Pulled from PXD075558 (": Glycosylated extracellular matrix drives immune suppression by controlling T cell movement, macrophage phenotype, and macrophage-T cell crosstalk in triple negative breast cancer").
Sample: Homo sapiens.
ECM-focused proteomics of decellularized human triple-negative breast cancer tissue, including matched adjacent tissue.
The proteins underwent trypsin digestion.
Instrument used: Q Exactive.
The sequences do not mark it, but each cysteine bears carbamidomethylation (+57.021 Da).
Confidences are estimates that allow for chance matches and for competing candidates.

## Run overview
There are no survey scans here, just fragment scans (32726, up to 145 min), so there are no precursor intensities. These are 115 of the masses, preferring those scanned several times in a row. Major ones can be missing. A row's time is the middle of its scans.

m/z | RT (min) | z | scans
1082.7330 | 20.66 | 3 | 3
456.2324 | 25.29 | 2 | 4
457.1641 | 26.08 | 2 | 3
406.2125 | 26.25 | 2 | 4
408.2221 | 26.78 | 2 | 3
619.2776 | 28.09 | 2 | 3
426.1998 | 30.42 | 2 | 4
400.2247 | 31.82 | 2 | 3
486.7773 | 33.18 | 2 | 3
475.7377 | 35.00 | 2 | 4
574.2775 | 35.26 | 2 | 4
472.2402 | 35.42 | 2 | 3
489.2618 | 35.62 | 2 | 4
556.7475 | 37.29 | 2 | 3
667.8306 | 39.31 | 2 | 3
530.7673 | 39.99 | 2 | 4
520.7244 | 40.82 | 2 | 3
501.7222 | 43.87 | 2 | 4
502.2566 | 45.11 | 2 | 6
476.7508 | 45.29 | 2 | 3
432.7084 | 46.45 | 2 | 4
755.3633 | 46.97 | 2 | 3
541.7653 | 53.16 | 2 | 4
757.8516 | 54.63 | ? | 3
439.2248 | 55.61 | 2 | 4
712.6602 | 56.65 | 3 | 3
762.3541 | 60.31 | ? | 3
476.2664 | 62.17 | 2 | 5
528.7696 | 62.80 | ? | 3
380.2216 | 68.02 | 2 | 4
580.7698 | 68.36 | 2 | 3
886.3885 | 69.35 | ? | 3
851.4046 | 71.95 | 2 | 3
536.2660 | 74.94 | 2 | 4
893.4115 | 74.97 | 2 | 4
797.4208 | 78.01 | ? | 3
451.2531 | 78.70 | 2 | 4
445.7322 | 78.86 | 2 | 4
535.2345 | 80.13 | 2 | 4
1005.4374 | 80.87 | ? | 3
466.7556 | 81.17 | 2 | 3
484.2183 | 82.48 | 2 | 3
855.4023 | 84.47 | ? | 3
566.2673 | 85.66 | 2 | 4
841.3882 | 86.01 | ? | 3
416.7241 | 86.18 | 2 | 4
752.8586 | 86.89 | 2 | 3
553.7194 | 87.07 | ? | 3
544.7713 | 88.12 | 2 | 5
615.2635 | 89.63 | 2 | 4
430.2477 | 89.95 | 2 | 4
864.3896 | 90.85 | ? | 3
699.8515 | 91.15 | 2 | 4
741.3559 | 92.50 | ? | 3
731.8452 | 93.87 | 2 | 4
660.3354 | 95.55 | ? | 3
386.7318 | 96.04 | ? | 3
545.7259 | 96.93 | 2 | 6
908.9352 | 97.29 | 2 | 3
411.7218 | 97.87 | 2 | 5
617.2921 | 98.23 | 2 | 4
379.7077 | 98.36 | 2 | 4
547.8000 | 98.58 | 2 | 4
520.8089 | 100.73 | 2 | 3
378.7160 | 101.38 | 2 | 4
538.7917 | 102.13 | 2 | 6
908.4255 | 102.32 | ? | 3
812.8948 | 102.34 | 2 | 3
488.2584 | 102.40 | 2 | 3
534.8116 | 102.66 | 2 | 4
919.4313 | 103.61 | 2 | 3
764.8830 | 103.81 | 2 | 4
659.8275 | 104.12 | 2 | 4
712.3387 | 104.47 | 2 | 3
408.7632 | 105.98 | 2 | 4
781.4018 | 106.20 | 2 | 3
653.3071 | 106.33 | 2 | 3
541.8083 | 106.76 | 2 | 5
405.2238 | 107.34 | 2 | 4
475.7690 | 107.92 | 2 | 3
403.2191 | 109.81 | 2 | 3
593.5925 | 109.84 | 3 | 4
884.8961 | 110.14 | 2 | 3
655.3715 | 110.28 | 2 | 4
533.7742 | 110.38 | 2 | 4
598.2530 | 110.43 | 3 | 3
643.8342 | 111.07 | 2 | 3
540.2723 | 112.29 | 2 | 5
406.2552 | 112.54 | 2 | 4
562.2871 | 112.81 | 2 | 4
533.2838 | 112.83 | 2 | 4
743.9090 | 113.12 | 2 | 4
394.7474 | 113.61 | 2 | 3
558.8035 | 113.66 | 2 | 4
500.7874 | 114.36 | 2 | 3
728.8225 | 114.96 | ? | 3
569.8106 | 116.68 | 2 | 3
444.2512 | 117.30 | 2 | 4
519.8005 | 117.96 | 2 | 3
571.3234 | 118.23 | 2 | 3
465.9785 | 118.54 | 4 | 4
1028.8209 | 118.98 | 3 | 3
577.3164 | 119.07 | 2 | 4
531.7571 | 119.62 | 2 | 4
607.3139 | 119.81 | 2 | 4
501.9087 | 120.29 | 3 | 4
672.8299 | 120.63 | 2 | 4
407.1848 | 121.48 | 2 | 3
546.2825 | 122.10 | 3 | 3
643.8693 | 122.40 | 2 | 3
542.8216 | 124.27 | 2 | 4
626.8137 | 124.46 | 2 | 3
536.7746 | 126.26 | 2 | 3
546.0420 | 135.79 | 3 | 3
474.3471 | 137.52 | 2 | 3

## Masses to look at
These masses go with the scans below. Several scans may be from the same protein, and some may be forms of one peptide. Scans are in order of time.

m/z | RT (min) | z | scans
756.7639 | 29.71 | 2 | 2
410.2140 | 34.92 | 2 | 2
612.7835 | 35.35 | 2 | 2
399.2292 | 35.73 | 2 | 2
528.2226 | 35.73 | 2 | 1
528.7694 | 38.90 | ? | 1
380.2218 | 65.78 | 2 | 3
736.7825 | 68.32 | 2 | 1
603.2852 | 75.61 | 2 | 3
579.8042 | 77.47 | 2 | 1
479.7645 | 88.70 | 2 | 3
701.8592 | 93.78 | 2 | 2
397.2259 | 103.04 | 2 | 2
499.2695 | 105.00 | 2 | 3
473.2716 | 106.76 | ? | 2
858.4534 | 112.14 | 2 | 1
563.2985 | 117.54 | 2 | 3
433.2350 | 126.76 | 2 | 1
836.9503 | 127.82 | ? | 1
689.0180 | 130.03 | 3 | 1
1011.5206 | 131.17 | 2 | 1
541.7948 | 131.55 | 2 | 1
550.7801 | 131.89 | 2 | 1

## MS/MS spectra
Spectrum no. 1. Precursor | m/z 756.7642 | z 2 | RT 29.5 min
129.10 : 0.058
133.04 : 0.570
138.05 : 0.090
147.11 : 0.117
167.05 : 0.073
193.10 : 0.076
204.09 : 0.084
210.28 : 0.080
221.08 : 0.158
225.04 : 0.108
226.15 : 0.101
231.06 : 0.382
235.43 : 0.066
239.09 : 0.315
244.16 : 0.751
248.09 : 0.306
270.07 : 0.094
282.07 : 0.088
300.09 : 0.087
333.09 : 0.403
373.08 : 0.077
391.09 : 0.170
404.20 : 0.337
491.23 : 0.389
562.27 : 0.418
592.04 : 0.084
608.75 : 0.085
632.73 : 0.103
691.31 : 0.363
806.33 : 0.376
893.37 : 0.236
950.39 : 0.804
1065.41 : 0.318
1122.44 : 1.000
Peak labels: 147.11 [y1]; 244.16 [y2]; 404.20 [y3]; 491.23 [y4]; 562.27 [y5]; 691.31 [y6]; 806.33 [y7]; 893.37 [y8]; 950.39 [y9]; 1065.41 [y10]; 1122.44 [y11]; 231.06 [b2]; 391.09 [b3]; 129.10 [y1-18]; 226.15 [y2-18]; 632.73 [y12-18^2]; 373.08 [b3-18]; 333.09 [DCG internal]; 133.04 [imm C(cam)]
Top hit: DDCGDGSDEASCPK (99%)

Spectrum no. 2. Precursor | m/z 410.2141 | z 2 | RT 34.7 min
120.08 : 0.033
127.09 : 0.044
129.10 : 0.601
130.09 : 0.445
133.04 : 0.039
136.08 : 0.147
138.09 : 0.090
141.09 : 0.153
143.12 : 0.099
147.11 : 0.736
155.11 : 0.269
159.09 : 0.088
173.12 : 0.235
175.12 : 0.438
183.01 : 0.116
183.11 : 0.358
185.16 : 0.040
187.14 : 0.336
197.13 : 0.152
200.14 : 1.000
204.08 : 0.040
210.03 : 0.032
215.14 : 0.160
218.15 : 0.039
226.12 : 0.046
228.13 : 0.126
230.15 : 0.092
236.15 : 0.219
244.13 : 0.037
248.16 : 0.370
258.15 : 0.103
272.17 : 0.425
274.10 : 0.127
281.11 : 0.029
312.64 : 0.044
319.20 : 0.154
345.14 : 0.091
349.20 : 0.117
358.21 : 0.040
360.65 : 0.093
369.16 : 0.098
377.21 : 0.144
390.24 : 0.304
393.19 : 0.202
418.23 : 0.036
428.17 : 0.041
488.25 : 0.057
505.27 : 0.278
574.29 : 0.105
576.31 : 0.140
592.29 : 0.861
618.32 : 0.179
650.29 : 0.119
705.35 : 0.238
Peak labels: 147.11 [y1]; 248.16 [y2]; 319.20 [y3]; 390.24 [y4]; 505.27 [y5]; 592.29 [y6]; 228.13 [b2]; 129.10 [y1-18]; 130.09 [y1-17]; 230.15 [y2-18]; 244.13 [y5-18^2]; 574.29 [y6-18]; 200.14 [a2]; 274.10 [SDA internal]; 345.14 [SDAA internal]
Top hit: NLSDAATK (99%)

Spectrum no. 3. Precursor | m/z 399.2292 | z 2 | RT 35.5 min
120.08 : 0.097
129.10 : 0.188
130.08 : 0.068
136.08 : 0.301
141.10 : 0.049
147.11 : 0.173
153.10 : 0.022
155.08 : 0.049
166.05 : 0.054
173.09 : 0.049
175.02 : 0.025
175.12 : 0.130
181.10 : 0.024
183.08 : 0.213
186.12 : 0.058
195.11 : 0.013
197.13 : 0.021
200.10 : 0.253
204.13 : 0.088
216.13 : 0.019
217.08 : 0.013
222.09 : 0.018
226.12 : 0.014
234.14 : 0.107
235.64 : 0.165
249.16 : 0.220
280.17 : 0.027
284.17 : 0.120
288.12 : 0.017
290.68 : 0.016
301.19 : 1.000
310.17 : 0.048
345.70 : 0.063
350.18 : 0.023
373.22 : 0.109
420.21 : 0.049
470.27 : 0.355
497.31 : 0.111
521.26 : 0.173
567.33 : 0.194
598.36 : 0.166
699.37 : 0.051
Peak labels: 147.11 [y1]; 204.13 [y2]; 301.19 [y3]; 497.31 [y5]; 249.16 [y5^2]; 598.36 [y6]; 200.10 [b2]; 129.10 [y1-18]; 130.08 [y1-17]; 186.12 [y2-18]; 290.68 [y6-18^2]; 183.08 [b2-17]; 155.08 [PG internal]; 197.13 [PV internal]
Top hit: AQTPVPGK (98%)

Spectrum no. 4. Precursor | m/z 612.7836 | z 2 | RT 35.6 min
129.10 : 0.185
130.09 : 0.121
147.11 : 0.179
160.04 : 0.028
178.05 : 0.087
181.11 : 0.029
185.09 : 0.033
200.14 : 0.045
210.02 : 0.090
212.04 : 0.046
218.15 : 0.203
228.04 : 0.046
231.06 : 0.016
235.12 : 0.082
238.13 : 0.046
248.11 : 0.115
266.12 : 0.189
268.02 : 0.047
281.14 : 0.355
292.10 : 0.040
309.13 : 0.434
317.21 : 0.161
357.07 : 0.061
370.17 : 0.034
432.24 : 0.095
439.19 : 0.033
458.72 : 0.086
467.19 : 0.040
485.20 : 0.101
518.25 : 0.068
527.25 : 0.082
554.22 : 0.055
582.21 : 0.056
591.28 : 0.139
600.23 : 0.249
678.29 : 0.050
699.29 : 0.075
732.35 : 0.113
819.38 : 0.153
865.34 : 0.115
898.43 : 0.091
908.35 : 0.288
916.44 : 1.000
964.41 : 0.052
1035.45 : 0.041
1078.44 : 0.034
Peak labels: 147.11 [y1]; 218.15 [y2]; 432.24 [y4]; 732.35 [y8]; 819.38 [y9]; 916.44 [y10]; 458.72 [y10^2]; 527.25 [y11^2]; 309.13 [b3]; 678.29 [b8]; 908.35 [b10]; 1078.44 [b12]; 129.10 [y1-18]; 130.09 [y1-17]; 200.14 [y2-18]; 898.43 [y10-18]; 518.25 [y11-18^2]; 281.14 [a3]; 185.09 [PS internal]; 231.06 [DD internal]; 235.12 [HP internal]; 370.17 [PSGGA internal]
Top hit: (+43.01)-GAHPSGGADDVAK (85%)

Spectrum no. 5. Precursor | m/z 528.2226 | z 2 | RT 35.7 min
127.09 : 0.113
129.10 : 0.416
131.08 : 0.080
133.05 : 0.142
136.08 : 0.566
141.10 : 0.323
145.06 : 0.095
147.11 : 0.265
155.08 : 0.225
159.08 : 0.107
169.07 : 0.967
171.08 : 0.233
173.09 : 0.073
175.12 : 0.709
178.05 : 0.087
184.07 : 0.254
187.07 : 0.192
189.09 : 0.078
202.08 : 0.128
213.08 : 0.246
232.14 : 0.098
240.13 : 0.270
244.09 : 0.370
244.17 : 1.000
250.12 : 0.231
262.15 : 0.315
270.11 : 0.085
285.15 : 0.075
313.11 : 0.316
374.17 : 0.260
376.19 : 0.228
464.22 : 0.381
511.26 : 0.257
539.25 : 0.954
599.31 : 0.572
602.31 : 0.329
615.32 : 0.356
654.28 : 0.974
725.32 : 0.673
Peak labels: 175.12 [y1]; 262.15 [y2]; 376.19 [y3]; 539.25 [y4]; 654.28 [y5]; 725.32 [y6]; 187.07 [b2]; 244.09 [b3]; 313.11 [b4-18]; 159.08 [a2]; 145.06 [GS internal]; 184.07 [NS-18 internal]; 202.08 [NS internal]; 136.08 [imm Y]
Top hit: (+42.01)-SGGSADYNSR (99%)

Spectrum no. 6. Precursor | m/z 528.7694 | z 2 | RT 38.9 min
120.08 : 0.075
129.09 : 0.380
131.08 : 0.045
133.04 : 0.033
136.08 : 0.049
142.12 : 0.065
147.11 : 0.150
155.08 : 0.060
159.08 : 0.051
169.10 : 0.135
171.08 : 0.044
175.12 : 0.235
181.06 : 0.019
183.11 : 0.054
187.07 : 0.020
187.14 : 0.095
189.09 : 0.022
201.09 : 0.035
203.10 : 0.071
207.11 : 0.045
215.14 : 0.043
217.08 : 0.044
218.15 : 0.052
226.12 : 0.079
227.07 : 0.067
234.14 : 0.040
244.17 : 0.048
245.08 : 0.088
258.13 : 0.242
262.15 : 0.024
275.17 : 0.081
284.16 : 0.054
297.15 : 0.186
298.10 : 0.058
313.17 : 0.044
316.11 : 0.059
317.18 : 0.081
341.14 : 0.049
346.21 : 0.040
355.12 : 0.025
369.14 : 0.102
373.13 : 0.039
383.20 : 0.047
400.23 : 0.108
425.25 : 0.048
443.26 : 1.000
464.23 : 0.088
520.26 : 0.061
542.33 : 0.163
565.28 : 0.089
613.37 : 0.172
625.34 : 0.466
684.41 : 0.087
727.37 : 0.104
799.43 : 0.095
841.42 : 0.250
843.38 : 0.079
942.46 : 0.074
Peak labels: 147.11 [y1]; 275.17 [y2]; 346.21 [y3]; 443.26 [y4]; 542.33 [y5]; 613.37 [y6]; 684.41 [y7]; 799.43 [y8]; 373.13 [b4]; 425.25 [y4-18]; 355.12 [b4-18]; 520.26 [precursor-17^2]; 297.15 [PAQ internal]; 298.10 [AED-18 internal]; 316.11 [AED internal]
Top hit: GAEDAAVPAQK (99%)

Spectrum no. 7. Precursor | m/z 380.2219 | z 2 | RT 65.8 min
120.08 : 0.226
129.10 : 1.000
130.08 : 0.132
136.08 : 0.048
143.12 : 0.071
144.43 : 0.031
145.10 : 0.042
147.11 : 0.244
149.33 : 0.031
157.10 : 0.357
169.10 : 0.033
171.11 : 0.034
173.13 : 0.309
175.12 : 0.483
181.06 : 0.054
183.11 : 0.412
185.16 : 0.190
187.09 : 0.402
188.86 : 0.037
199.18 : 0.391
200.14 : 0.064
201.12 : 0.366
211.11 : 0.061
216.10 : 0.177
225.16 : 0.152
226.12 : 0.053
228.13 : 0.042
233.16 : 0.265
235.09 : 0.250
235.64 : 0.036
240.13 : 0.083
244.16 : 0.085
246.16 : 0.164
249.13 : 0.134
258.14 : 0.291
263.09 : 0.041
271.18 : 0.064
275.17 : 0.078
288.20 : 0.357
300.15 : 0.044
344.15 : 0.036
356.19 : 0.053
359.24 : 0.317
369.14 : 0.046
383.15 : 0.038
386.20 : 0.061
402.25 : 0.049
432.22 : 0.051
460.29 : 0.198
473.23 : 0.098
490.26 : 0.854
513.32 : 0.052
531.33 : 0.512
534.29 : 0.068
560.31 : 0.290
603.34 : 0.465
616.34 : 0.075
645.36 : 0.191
Peak labels: 175.12 [y1]; 288.20 [y2]; 359.24 [y3]; 460.29 [y4]; 531.33 [y5]; 300.15 [b3]; 271.18 [y2-17]; 513.32 [y5-18]; 211.11 [b2-18]; 201.12 [a2]
Top hit: EVATAIR (85%)

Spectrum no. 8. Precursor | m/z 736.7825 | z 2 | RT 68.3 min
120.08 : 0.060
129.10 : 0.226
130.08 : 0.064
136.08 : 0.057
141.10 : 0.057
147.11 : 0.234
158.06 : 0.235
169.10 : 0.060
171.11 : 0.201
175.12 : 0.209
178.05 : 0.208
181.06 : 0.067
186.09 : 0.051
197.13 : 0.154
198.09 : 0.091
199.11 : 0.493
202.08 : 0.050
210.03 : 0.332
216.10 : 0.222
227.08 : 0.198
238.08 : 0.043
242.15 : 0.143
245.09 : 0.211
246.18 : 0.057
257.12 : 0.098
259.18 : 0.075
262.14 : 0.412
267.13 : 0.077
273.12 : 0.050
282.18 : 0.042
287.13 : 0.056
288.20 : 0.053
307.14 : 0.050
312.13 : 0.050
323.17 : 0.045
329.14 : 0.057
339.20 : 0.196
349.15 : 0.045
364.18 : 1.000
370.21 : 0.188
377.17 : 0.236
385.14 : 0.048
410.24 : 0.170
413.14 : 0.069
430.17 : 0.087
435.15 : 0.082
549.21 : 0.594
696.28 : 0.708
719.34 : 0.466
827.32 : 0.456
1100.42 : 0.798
Peak labels: 147.11 [y1]; 262.14 [y2]; 377.17 [y3]; 549.21 [y5]; 696.28 [y6]; 827.32 [y7]; 1100.42 [y10]; 158.06 [b1]; 245.09 [b2]; 430.17 [b4]; 129.10 [y1-18]; 130.08 [y1-17]; 227.08 [b2-18]; 413.14 [b4-17]; 186.09 [QG internal]; 198.09 [SQ-18 internal]; 216.10 [SQ internal]; 273.12 [SQG internal]; 120.08 [imm F]
Top hit: (+43.01)-NSQGSEMFGDDDK (85%)

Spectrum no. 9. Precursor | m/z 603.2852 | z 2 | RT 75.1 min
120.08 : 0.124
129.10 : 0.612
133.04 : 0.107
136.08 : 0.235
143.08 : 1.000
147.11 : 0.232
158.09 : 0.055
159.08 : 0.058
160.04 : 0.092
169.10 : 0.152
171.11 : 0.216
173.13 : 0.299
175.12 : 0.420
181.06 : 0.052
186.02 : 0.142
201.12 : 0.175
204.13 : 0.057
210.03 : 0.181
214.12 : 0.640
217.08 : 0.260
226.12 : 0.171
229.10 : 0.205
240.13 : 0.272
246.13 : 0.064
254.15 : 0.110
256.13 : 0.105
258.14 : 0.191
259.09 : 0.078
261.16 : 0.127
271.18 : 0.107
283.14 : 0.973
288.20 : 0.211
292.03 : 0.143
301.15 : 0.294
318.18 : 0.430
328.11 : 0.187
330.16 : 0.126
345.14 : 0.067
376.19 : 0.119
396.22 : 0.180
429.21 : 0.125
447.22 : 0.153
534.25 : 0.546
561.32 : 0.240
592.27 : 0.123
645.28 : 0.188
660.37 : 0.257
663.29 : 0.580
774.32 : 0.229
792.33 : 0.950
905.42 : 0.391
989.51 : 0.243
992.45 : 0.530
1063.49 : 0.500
Peak labels: 147.11 [y1]; 261.16 [y2]; 318.18 [y3]; 447.22 [y4]; 534.25 [y5]; 663.29 [y6]; 792.33 [y7]; 905.42 [y8]; 992.45 [y9]; 1063.49 [y10]; 143.08 [b1]; 214.12 [b2]; 301.15 [b3]; 129.10 [y1-18]; 429.21 [y4-18]; 645.28 [y6-18]; 283.14 [b3-18]; 396.22 [b4-18]; 159.08 [AS internal]; 173.13 [SL-28 internal]; 201.12 [SL internal]; 259.09 [EE internal]
Top hit: (+43.01)-VASLEESEGNK (90%)

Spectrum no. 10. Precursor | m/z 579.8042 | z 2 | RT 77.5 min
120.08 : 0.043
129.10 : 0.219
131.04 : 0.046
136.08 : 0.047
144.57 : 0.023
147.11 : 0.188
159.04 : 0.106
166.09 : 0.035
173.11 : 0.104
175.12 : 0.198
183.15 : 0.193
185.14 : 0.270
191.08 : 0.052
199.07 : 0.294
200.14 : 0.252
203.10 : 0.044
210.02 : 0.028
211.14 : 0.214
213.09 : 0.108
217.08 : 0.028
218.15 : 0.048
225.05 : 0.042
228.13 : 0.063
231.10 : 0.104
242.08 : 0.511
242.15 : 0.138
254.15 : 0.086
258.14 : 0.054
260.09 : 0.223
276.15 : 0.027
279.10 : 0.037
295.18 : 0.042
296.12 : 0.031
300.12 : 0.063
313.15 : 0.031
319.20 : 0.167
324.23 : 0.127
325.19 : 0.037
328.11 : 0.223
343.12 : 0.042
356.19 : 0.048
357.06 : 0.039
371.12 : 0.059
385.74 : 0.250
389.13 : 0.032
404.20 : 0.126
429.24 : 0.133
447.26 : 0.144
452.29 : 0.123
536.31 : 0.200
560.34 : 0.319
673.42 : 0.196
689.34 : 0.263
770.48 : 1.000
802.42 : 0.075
Peak labels: 147.11 [y1]; 218.15 [y2]; 319.20 [y3]; 447.26 [y4]; 560.34 [y5]; 673.42 [y6]; 770.48 [y7]; 385.74 [y7^2]; 159.04 [b1]; 260.09 [b2]; 389.13 [b3]; 129.10 [y1-18]; 200.14 [y2-18]; 429.24 [y4-18]; 242.08 [b2-18]; 371.12 [b3-18]; 131.04 [a1]; 183.15 [PL-28 internal]; 203.10 [TE-28 internal]; 211.14 [PL internal]; 213.09 [TE-18 internal]; 231.10 [TE internal]; 242.15 [IQ internal]; 324.23 [PLI internal]; 452.29 [PLIQ internal]
Top hit: (+43.01)-DTEPLIQTAK (90%)

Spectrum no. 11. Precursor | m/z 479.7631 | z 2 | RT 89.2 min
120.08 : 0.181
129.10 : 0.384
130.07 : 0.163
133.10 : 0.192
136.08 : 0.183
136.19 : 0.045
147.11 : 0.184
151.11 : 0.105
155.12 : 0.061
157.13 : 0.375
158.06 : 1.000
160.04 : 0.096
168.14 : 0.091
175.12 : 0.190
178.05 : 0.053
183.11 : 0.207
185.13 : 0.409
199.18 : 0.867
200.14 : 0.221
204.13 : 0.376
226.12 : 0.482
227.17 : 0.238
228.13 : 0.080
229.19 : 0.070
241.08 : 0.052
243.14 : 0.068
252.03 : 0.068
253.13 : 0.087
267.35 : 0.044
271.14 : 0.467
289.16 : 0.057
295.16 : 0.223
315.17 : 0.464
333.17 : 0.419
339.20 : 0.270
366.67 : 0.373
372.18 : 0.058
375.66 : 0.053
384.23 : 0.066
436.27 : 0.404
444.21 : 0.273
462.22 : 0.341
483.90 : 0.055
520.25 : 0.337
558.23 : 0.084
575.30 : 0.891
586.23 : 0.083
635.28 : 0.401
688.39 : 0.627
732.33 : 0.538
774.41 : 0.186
Peak labels: 147.11 [y1]; 204.13 [y2]; 333.17 [y3]; 462.22 [y4]; 575.30 [y5]; 688.39 [y6]; 158.06 [b1]; 271.14 [b2]; 384.23 [b3]; 129.10 [y1-18]; 315.17 [y3-18]; 444.21 [y4-18]; 253.13 [b2-18]; 372.18 [LEE internal]
Top hit: (+43.01)-NIILEEGK (90%)

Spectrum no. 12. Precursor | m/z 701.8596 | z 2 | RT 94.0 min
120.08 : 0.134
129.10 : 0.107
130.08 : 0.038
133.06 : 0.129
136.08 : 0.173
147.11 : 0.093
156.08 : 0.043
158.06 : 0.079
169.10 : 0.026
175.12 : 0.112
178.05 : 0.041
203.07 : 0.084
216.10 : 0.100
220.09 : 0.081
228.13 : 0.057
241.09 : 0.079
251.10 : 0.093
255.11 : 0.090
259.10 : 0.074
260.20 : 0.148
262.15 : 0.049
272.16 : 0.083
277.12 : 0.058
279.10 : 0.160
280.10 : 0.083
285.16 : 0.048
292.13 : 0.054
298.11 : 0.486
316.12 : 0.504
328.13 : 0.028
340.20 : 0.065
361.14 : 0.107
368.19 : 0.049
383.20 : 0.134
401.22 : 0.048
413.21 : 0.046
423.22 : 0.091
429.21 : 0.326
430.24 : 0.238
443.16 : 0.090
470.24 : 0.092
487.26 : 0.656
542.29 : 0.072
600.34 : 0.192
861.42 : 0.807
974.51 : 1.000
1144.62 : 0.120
Peak labels: 175.12 [y1]; 262.15 [y2]; 430.24 [y4]; 487.26 [y5]; 600.34 [y6]; 861.42 [y8]; 974.51 [y9]; 1144.62 [y11]; 158.06 [b1]; 259.10 [b2]; 316.12 [b3]; 429.21 [b4]; 542.29 [b5]; 413.21 [y4-17]; 470.24 [y5-17]; 241.09 [b2-18]; 298.11 [b3-18]; 401.22 [a4]; 169.10 [PA internal]; 272.16 [TGI internal]
Top hit: (+43.01)-NTGIICTIGPASR (90%)

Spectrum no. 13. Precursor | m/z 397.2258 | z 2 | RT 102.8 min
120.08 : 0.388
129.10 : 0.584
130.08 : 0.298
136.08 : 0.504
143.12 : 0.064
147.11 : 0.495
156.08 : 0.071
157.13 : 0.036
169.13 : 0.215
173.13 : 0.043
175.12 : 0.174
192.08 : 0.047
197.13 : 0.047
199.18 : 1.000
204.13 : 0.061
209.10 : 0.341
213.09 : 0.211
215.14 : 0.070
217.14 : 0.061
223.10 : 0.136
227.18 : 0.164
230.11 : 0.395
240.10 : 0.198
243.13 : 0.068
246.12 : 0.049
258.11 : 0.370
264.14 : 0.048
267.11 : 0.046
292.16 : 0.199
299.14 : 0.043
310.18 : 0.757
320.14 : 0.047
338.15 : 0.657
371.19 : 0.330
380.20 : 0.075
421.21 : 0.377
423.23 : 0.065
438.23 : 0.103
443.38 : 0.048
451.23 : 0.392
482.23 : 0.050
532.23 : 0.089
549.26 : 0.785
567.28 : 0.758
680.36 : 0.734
Peak labels: 147.11 [y1]; 310.18 [y2]; 567.28 [y5]; 680.36 [y6]; 227.18 [b2]; 129.10 [y1-18]; 130.08 [y1-17]; 549.26 [y5-18]; 199.18 [a2]; 258.11 [DAA internal]; 371.19 [LDAA internal]; 136.08 [imm Y]
Top hit: LLDAAYK (85%)

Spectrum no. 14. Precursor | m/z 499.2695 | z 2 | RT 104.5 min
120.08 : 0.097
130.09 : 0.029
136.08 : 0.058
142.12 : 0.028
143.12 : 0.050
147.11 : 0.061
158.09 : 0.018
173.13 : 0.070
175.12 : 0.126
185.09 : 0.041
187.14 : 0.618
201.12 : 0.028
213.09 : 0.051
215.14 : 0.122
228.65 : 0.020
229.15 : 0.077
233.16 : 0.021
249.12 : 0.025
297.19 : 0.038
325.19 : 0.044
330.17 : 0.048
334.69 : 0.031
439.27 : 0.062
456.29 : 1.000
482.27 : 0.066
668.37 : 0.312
Peak labels: 175.12 [y1]; 456.29 [y4]; 228.65 [y4^2]; 668.37 [y6]; 334.69 [y6^2]; 215.14 [b2]; 330.17 [b3]; 158.09 [y1-17]; 439.27 [y4-17]; 187.14 [a2]; 185.09 [DP-28 internal]; 213.09 [DP internal]
Top hit: TLDPDPAIR (95%)

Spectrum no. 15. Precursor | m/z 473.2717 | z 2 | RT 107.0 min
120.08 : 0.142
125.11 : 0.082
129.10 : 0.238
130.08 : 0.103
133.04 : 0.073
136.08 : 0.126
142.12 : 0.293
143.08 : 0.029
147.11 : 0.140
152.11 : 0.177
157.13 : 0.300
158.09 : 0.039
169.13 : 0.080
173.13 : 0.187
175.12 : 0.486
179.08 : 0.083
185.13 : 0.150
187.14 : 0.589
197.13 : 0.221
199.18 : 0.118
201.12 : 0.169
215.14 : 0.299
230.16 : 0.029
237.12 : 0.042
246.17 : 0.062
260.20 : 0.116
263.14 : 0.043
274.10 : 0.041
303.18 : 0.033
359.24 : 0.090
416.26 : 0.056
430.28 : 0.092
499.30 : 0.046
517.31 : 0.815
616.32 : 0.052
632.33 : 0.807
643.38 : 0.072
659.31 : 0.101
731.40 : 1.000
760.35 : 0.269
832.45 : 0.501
Peak labels: 175.12 [y1]; 359.24 [y3]; 430.28 [y4]; 517.31 [y5]; 632.33 [y6]; 731.40 [y7]; 832.45 [y8]; 215.14 [b2]; 158.09 [y1-17]; 499.30 [y5-18]; 197.13 [b2-18]; 187.14 [a2]; 173.13 [TV-28 internal]; 201.12 [TV internal]; 274.10 [DSA internal]
Top hit: LTVDSAIAR (99%)

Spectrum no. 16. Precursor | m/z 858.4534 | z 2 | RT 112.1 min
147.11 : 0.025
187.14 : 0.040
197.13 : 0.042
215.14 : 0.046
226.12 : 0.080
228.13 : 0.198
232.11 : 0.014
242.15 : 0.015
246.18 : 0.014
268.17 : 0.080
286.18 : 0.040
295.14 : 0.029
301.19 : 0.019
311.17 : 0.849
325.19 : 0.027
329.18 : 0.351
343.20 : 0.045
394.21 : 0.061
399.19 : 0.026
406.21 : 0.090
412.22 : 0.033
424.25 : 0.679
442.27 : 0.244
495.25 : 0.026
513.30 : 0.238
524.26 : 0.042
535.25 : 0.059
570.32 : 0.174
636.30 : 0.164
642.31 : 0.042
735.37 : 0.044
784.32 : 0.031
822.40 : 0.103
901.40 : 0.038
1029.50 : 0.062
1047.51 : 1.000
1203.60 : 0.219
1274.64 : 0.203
Peak labels: 147.11 [y1]; 246.18 [y2]; 406.21 [y3]; 535.25 [y4]; 636.30 [y5]; 735.37 [y6]; 822.40 [y7]; 1047.51 [y9]; 524.26 [y9^2]; 1203.60 [y11]; 1274.64 [y12]; 228.13 [b2]; 329.18 [b3]; 442.27 [b4]; 513.30 [b5]; 570.32 [b6]; 1029.50 [y9-18]; 311.17 [b3-18]; 424.25 [b4-18]; 301.19 [a3]; 187.14 [IT-28 internal]; 197.13 [VP internal]; 215.14 [IT internal]; 226.12 [PQ internal]; 242.15 [IAG internal]; 268.17 [TIA-18 internal]; 286.18 [TIA internal]; 325.19 [VPQ internal]; 343.20 [TIAG internal]; 412.22 [VPQS internal]; 642.31 [PQSVTE internal]
Top hit: (+43.01)-AITIAGVPQSVTECVK (90%)

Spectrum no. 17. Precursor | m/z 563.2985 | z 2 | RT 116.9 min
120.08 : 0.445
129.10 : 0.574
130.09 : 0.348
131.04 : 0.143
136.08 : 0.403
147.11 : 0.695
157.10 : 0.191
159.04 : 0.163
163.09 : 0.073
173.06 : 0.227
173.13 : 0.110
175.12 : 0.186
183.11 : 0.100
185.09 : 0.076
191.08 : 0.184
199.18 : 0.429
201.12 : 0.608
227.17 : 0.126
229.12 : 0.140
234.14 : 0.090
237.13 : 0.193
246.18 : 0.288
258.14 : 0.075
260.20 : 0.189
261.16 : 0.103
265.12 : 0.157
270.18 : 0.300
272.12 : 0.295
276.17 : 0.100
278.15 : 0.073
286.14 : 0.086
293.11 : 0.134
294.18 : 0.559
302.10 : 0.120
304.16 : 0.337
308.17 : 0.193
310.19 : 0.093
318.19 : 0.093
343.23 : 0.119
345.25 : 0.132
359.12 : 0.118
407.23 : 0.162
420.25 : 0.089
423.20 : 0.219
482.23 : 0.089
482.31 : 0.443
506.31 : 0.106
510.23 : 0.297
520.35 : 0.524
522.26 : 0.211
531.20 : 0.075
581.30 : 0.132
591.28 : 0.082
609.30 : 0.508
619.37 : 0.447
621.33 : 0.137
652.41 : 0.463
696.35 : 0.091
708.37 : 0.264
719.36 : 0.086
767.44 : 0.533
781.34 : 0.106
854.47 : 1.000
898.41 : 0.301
Peak labels: 147.11 [y1]; 246.18 [y2]; 345.25 [y3]; 482.31 [y4]; 652.41 [y6]; 767.44 [y7]; 854.47 [y8]; 159.04 [b1]; 272.12 [b2]; 531.20 [b5]; 781.34 [b7]; 129.10 [y1-18]; 130.09 [y1-17]; 131.04 [a1]; 286.14 [DGI internal]; 308.17 [GIH internal]; 423.20 [DGIH internal]
Top hit: (+43.01)-DLSDGIHVVK (85%)

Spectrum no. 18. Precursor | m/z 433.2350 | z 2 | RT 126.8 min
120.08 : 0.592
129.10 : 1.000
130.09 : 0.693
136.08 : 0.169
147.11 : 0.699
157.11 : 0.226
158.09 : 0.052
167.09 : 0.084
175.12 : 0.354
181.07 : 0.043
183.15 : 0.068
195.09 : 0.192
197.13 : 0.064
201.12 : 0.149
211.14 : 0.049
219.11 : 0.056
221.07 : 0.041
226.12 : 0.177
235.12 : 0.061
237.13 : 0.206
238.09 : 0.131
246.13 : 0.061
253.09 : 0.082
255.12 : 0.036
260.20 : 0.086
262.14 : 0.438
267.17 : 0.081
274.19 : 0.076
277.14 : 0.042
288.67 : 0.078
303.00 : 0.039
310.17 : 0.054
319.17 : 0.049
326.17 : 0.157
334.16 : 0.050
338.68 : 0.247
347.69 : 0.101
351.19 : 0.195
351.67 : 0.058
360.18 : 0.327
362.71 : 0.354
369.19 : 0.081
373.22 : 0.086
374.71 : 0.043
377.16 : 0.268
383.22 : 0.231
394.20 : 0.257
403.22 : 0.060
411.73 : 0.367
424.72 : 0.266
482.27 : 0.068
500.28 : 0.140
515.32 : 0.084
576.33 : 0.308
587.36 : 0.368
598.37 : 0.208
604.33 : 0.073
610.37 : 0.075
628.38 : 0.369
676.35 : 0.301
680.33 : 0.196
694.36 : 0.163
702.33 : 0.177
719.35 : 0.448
Peak labels: 147.11 [y1]; 260.20 [y2]; 576.33 [y5]; 288.67 [y5^2]; 377.16 [b4]; 719.35 [b7]; 129.10 [y1-18]; 130.09 [y1-17]; 702.33 [b7-17]; 262.14 [a3]; 424.72 [precursor-17^2]
Top hit: STTSQTIK (85%)

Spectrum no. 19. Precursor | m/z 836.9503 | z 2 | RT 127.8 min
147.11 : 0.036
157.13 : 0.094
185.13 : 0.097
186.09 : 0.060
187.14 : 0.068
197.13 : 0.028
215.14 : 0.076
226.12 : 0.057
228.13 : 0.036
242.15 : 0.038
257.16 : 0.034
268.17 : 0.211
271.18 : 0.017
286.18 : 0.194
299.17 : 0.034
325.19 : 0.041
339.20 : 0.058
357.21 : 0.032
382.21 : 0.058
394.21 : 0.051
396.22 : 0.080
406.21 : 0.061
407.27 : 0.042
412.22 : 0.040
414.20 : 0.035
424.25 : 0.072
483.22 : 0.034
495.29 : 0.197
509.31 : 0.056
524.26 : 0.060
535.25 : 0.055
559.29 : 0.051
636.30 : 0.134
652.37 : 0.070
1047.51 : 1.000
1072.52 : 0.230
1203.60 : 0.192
Relative to scan 16, the neutral mass is about 43.01 Da lighter. Recurring here: scan 16's y1, y3, y4, y5, y9, y9^2 and y11. Shifted by that mass: scan 16's b2 to 185.13, b3 to 286.18.
Peak labels: 147.11 [y1]; 406.21 [y3]; 535.25 [y4]; 636.30 [y5]; 1047.51 [y9]; 524.26 [y9^2]; 1203.60 [y11]; 185.13 [b2]; 286.18 [b3]; 268.17 [b3-18]; 509.31 [b6-18]; 157.13 [a2]; 187.14 [IT-28 internal]; 197.13 [VP internal]; 215.14 [IT internal]; 226.12 [PQ internal]; 228.13 [AGV internal]; 242.15 [IAG internal]; 325.19 [VPQ internal]; 382.21 [GVPQ internal]; 412.22 [VPQS internal]
Top hit: AITIAGVPQSVTECVK (95%)

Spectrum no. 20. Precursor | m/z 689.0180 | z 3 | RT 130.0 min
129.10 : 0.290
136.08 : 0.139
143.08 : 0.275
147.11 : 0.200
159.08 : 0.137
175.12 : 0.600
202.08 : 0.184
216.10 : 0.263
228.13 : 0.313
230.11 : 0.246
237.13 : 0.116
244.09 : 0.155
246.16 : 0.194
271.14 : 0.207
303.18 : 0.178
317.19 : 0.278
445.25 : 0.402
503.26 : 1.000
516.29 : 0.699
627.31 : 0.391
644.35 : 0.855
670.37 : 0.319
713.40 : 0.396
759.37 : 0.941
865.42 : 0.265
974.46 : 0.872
Peak labels: 175.12 [y1]; 246.16 [y2]; 317.19 [y3]; 445.25 [y4]; 516.29 [y5]; 644.35 [y6]; 759.37 [y7]; 974.46 [y9]; 143.08 [b1]; 271.14 [b2]; 627.31 [b5]; 865.42 [b7]; 216.10 [SQ internal]; 228.13 [QV internal]; 237.13 [VH internal]; 244.09 [QD internal]
Top hit: (+43.01)-VQEQVHTLLSQDQAQAAR (90%)

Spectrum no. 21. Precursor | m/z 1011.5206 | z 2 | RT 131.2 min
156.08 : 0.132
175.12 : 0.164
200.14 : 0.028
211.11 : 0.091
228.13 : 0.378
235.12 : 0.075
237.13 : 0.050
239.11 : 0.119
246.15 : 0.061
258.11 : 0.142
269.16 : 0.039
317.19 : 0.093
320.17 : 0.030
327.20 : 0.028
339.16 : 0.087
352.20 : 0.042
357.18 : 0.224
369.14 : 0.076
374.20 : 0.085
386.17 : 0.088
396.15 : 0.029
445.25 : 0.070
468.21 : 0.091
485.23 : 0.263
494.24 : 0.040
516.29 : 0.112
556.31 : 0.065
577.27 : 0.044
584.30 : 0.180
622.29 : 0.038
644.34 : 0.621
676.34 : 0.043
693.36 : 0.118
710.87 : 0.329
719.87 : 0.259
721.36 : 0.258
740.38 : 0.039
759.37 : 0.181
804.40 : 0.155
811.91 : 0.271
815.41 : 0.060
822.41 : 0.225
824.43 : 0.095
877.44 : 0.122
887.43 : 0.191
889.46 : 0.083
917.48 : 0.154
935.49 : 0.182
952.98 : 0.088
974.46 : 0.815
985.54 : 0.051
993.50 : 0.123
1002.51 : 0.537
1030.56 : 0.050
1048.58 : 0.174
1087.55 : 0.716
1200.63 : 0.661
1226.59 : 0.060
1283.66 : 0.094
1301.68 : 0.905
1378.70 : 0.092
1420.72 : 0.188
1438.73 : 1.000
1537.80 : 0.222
Compared with scan 20, the neutral mass is about 43.01 Da lighter. Recurring here: that scan's y1, y2, y3, y4, y5, y6, y7 and y9. Shifted by that mass: that scan's b2 to 228.13, b5 to 584.30, b7 to 822.41.
Peak labels: 175.12 [y1]; 246.15 [y2]; 317.19 [y3]; 445.25 [y4]; 516.29 [y5]; 644.34 [y6]; 759.37 [y7]; 887.43 [y8]; 974.46 [y9]; 1087.55 [y10]; 1200.63 [y11]; 1301.68 [y12]; 1438.73 [y13]; 719.87 [y13^2]; 1537.80 [y14]; 228.13 [b2]; 357.18 [b3]; 485.23 [b4]; 584.30 [b5]; 721.36 [b6]; 822.41 [b7]; 935.49 [b8]; 1048.58 [b9]; 1378.70 [b12]; 1283.66 [y12-18]; 1420.72 [y13-18]; 710.87 [y13-18^2]; 824.43 [y15-18^2]; 952.98 [y17-18^2]; 211.11 [b2-17]; 339.16 [b3-18]; 468.21 [b4-17]; 804.40 [b7-18]; 917.48 [b8-18]; 1030.56 [b9-18]; 200.14 [a2]; 556.31 [a5]; 693.36 [a6]; 1002.51 [precursor-18^2]; 237.13 [VH internal]; 239.11 [HT internal]; 258.11 [QE internal]; 352.20 [HTL internal]; 386.17 [QEQ internal]; 494.24 [EQVH internal]
Top hit: VQEQVHTLLSQDQAQAAR (99%)

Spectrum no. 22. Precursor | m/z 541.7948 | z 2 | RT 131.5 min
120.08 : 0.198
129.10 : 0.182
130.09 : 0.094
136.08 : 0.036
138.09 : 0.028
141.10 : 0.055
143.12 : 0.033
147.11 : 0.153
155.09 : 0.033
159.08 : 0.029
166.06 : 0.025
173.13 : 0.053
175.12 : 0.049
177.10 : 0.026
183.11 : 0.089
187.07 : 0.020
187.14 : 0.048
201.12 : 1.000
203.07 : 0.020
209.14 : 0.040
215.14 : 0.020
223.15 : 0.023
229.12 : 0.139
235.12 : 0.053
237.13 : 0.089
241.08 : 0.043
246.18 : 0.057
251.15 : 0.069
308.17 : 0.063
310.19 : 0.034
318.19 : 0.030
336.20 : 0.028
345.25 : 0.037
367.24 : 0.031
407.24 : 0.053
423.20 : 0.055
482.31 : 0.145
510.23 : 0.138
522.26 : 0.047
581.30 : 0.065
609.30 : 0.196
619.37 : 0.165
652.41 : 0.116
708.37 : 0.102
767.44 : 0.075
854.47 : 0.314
Relative to scan 17, the neutral mass is about 43.01 Da lighter. Shared peaks include scan 17's y1, y2, y3, y4, y6, y7 and y8. Moved by the same mass: that scan's b2 to 229.12.
Peak labels: 147.11 [y1]; 246.18 [y2]; 345.25 [y3]; 482.31 [y4]; 652.41 [y6]; 767.44 [y7]; 854.47 [y8]; 229.12 [b2]; 129.10 [y1-18]; 130.09 [y1-17]; 201.12 [a2]; 203.07 [SD internal]; 209.14 [HV-28 internal]; 223.15 [IH-28 internal]; 237.13 [HV internal]; 251.15 [IH internal]; 308.17 [GIH internal]; 336.20 [HVV internal]; 407.24 [GIHV internal]; 423.20 [DGIH internal]
Top hit: DLSDGIHVVK (99%)

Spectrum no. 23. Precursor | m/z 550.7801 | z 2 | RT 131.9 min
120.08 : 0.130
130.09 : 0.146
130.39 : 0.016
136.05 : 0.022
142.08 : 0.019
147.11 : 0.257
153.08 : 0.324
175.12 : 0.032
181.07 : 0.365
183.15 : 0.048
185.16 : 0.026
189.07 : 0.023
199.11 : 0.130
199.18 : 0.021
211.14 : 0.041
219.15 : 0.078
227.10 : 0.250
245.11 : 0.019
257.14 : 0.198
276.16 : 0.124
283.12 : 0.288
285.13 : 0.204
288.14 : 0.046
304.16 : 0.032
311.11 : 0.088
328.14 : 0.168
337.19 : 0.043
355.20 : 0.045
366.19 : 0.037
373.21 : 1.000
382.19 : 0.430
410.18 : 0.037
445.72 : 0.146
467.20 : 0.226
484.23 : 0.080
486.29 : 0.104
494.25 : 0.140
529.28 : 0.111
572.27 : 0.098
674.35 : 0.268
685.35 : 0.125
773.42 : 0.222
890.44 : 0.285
Peak labels: 147.11 [y1]; 276.16 [y2]; 373.21 [y3]; 486.29 [y4]; 674.35 [y6]; 773.42 [y7]; 181.07 [b1]; 328.14 [b2]; 484.23 [b4]; 130.09 [y1-17]; 355.20 [y3-18]; 153.08 [a1]; 183.15 [LP-28 internal]; 189.07 [GM internal]; 199.11 [PE-28 internal]; 211.14 [LP internal]; 227.10 [PE internal]; 288.14 [VGM internal]; 304.16 [FVG internal]; 120.08 [imm F]
Top hit: (+43.01)-HFVGMLPEK (90%)

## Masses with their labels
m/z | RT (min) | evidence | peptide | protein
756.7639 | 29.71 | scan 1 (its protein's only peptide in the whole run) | DDCGDGSDEASCPK | ST14 (rests on one peptide)
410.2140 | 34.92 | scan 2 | NLSDAATK | CTNNB1
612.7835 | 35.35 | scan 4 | (+43.01)-GAHPSGGADDVAK | CKAP4
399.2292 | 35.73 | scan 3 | AQTPVPGK | ARHGEF2
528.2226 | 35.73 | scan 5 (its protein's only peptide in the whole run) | (+42.01)-SGGSADYNSR | EIF4A2 (rests on one peptide)
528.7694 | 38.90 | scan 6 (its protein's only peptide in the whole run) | GAEDAAVPAQK | VWA2 (rests on one peptide)
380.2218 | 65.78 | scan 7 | EVATAIR | RPS2
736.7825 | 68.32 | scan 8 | (+43.01)-NSQGSEMFGDDDK | DSP
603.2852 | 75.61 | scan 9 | (+43.01)-VASLEESEGNK | CKAP4
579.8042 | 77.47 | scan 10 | (+43.01)-DTEPLIQTAK | CCT5
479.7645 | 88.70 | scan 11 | (+43.01)-NIILEEGK | CFL1
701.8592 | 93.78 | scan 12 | (+43.01)-NTGIICTIGPASR | PKM
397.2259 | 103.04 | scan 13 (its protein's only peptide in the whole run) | LLDAAYK | PLXNA1 (rests on one peptide)
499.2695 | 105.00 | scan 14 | TLDPDPAIR | CSE1L
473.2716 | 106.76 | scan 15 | LTVDSAIAR | DSP
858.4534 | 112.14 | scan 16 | (+43.01)-AITIAGVPQSVTECVK | PCBP1
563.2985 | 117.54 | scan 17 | (+43.01)-DLSDGIHVVK | CKAP4
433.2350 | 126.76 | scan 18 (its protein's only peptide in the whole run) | STTSQTIK | PIK3CG (rests on one peptide)
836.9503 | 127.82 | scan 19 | AITIAGVPQSVTECVK | PCBP1
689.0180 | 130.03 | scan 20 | (+43.01)-VQEQVHTLLSQDQAQAAR | CKAP4
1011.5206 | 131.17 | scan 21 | VQEQVHTLLSQDQAQAAR | CKAP4
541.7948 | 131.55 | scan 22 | DLSDGIHVVK | CKAP4
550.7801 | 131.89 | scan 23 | (+43.01)-HFVGMLPEK | DSTN

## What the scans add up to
- Scans 4, 9, 17, 20, 21 and 22: 4 peptides of Cytoskeleton-associated protein 4 (CKAP4, Q07065). These scans cover residues 22-34, 214-223, 273-283 and 506-523 of its 602 residues.
- Scans 8 and 15: 2 peptides of Desmoplakin (DSP, P15924). These scans cover residues 593-605 and 2067-2075 of its 2871 residues.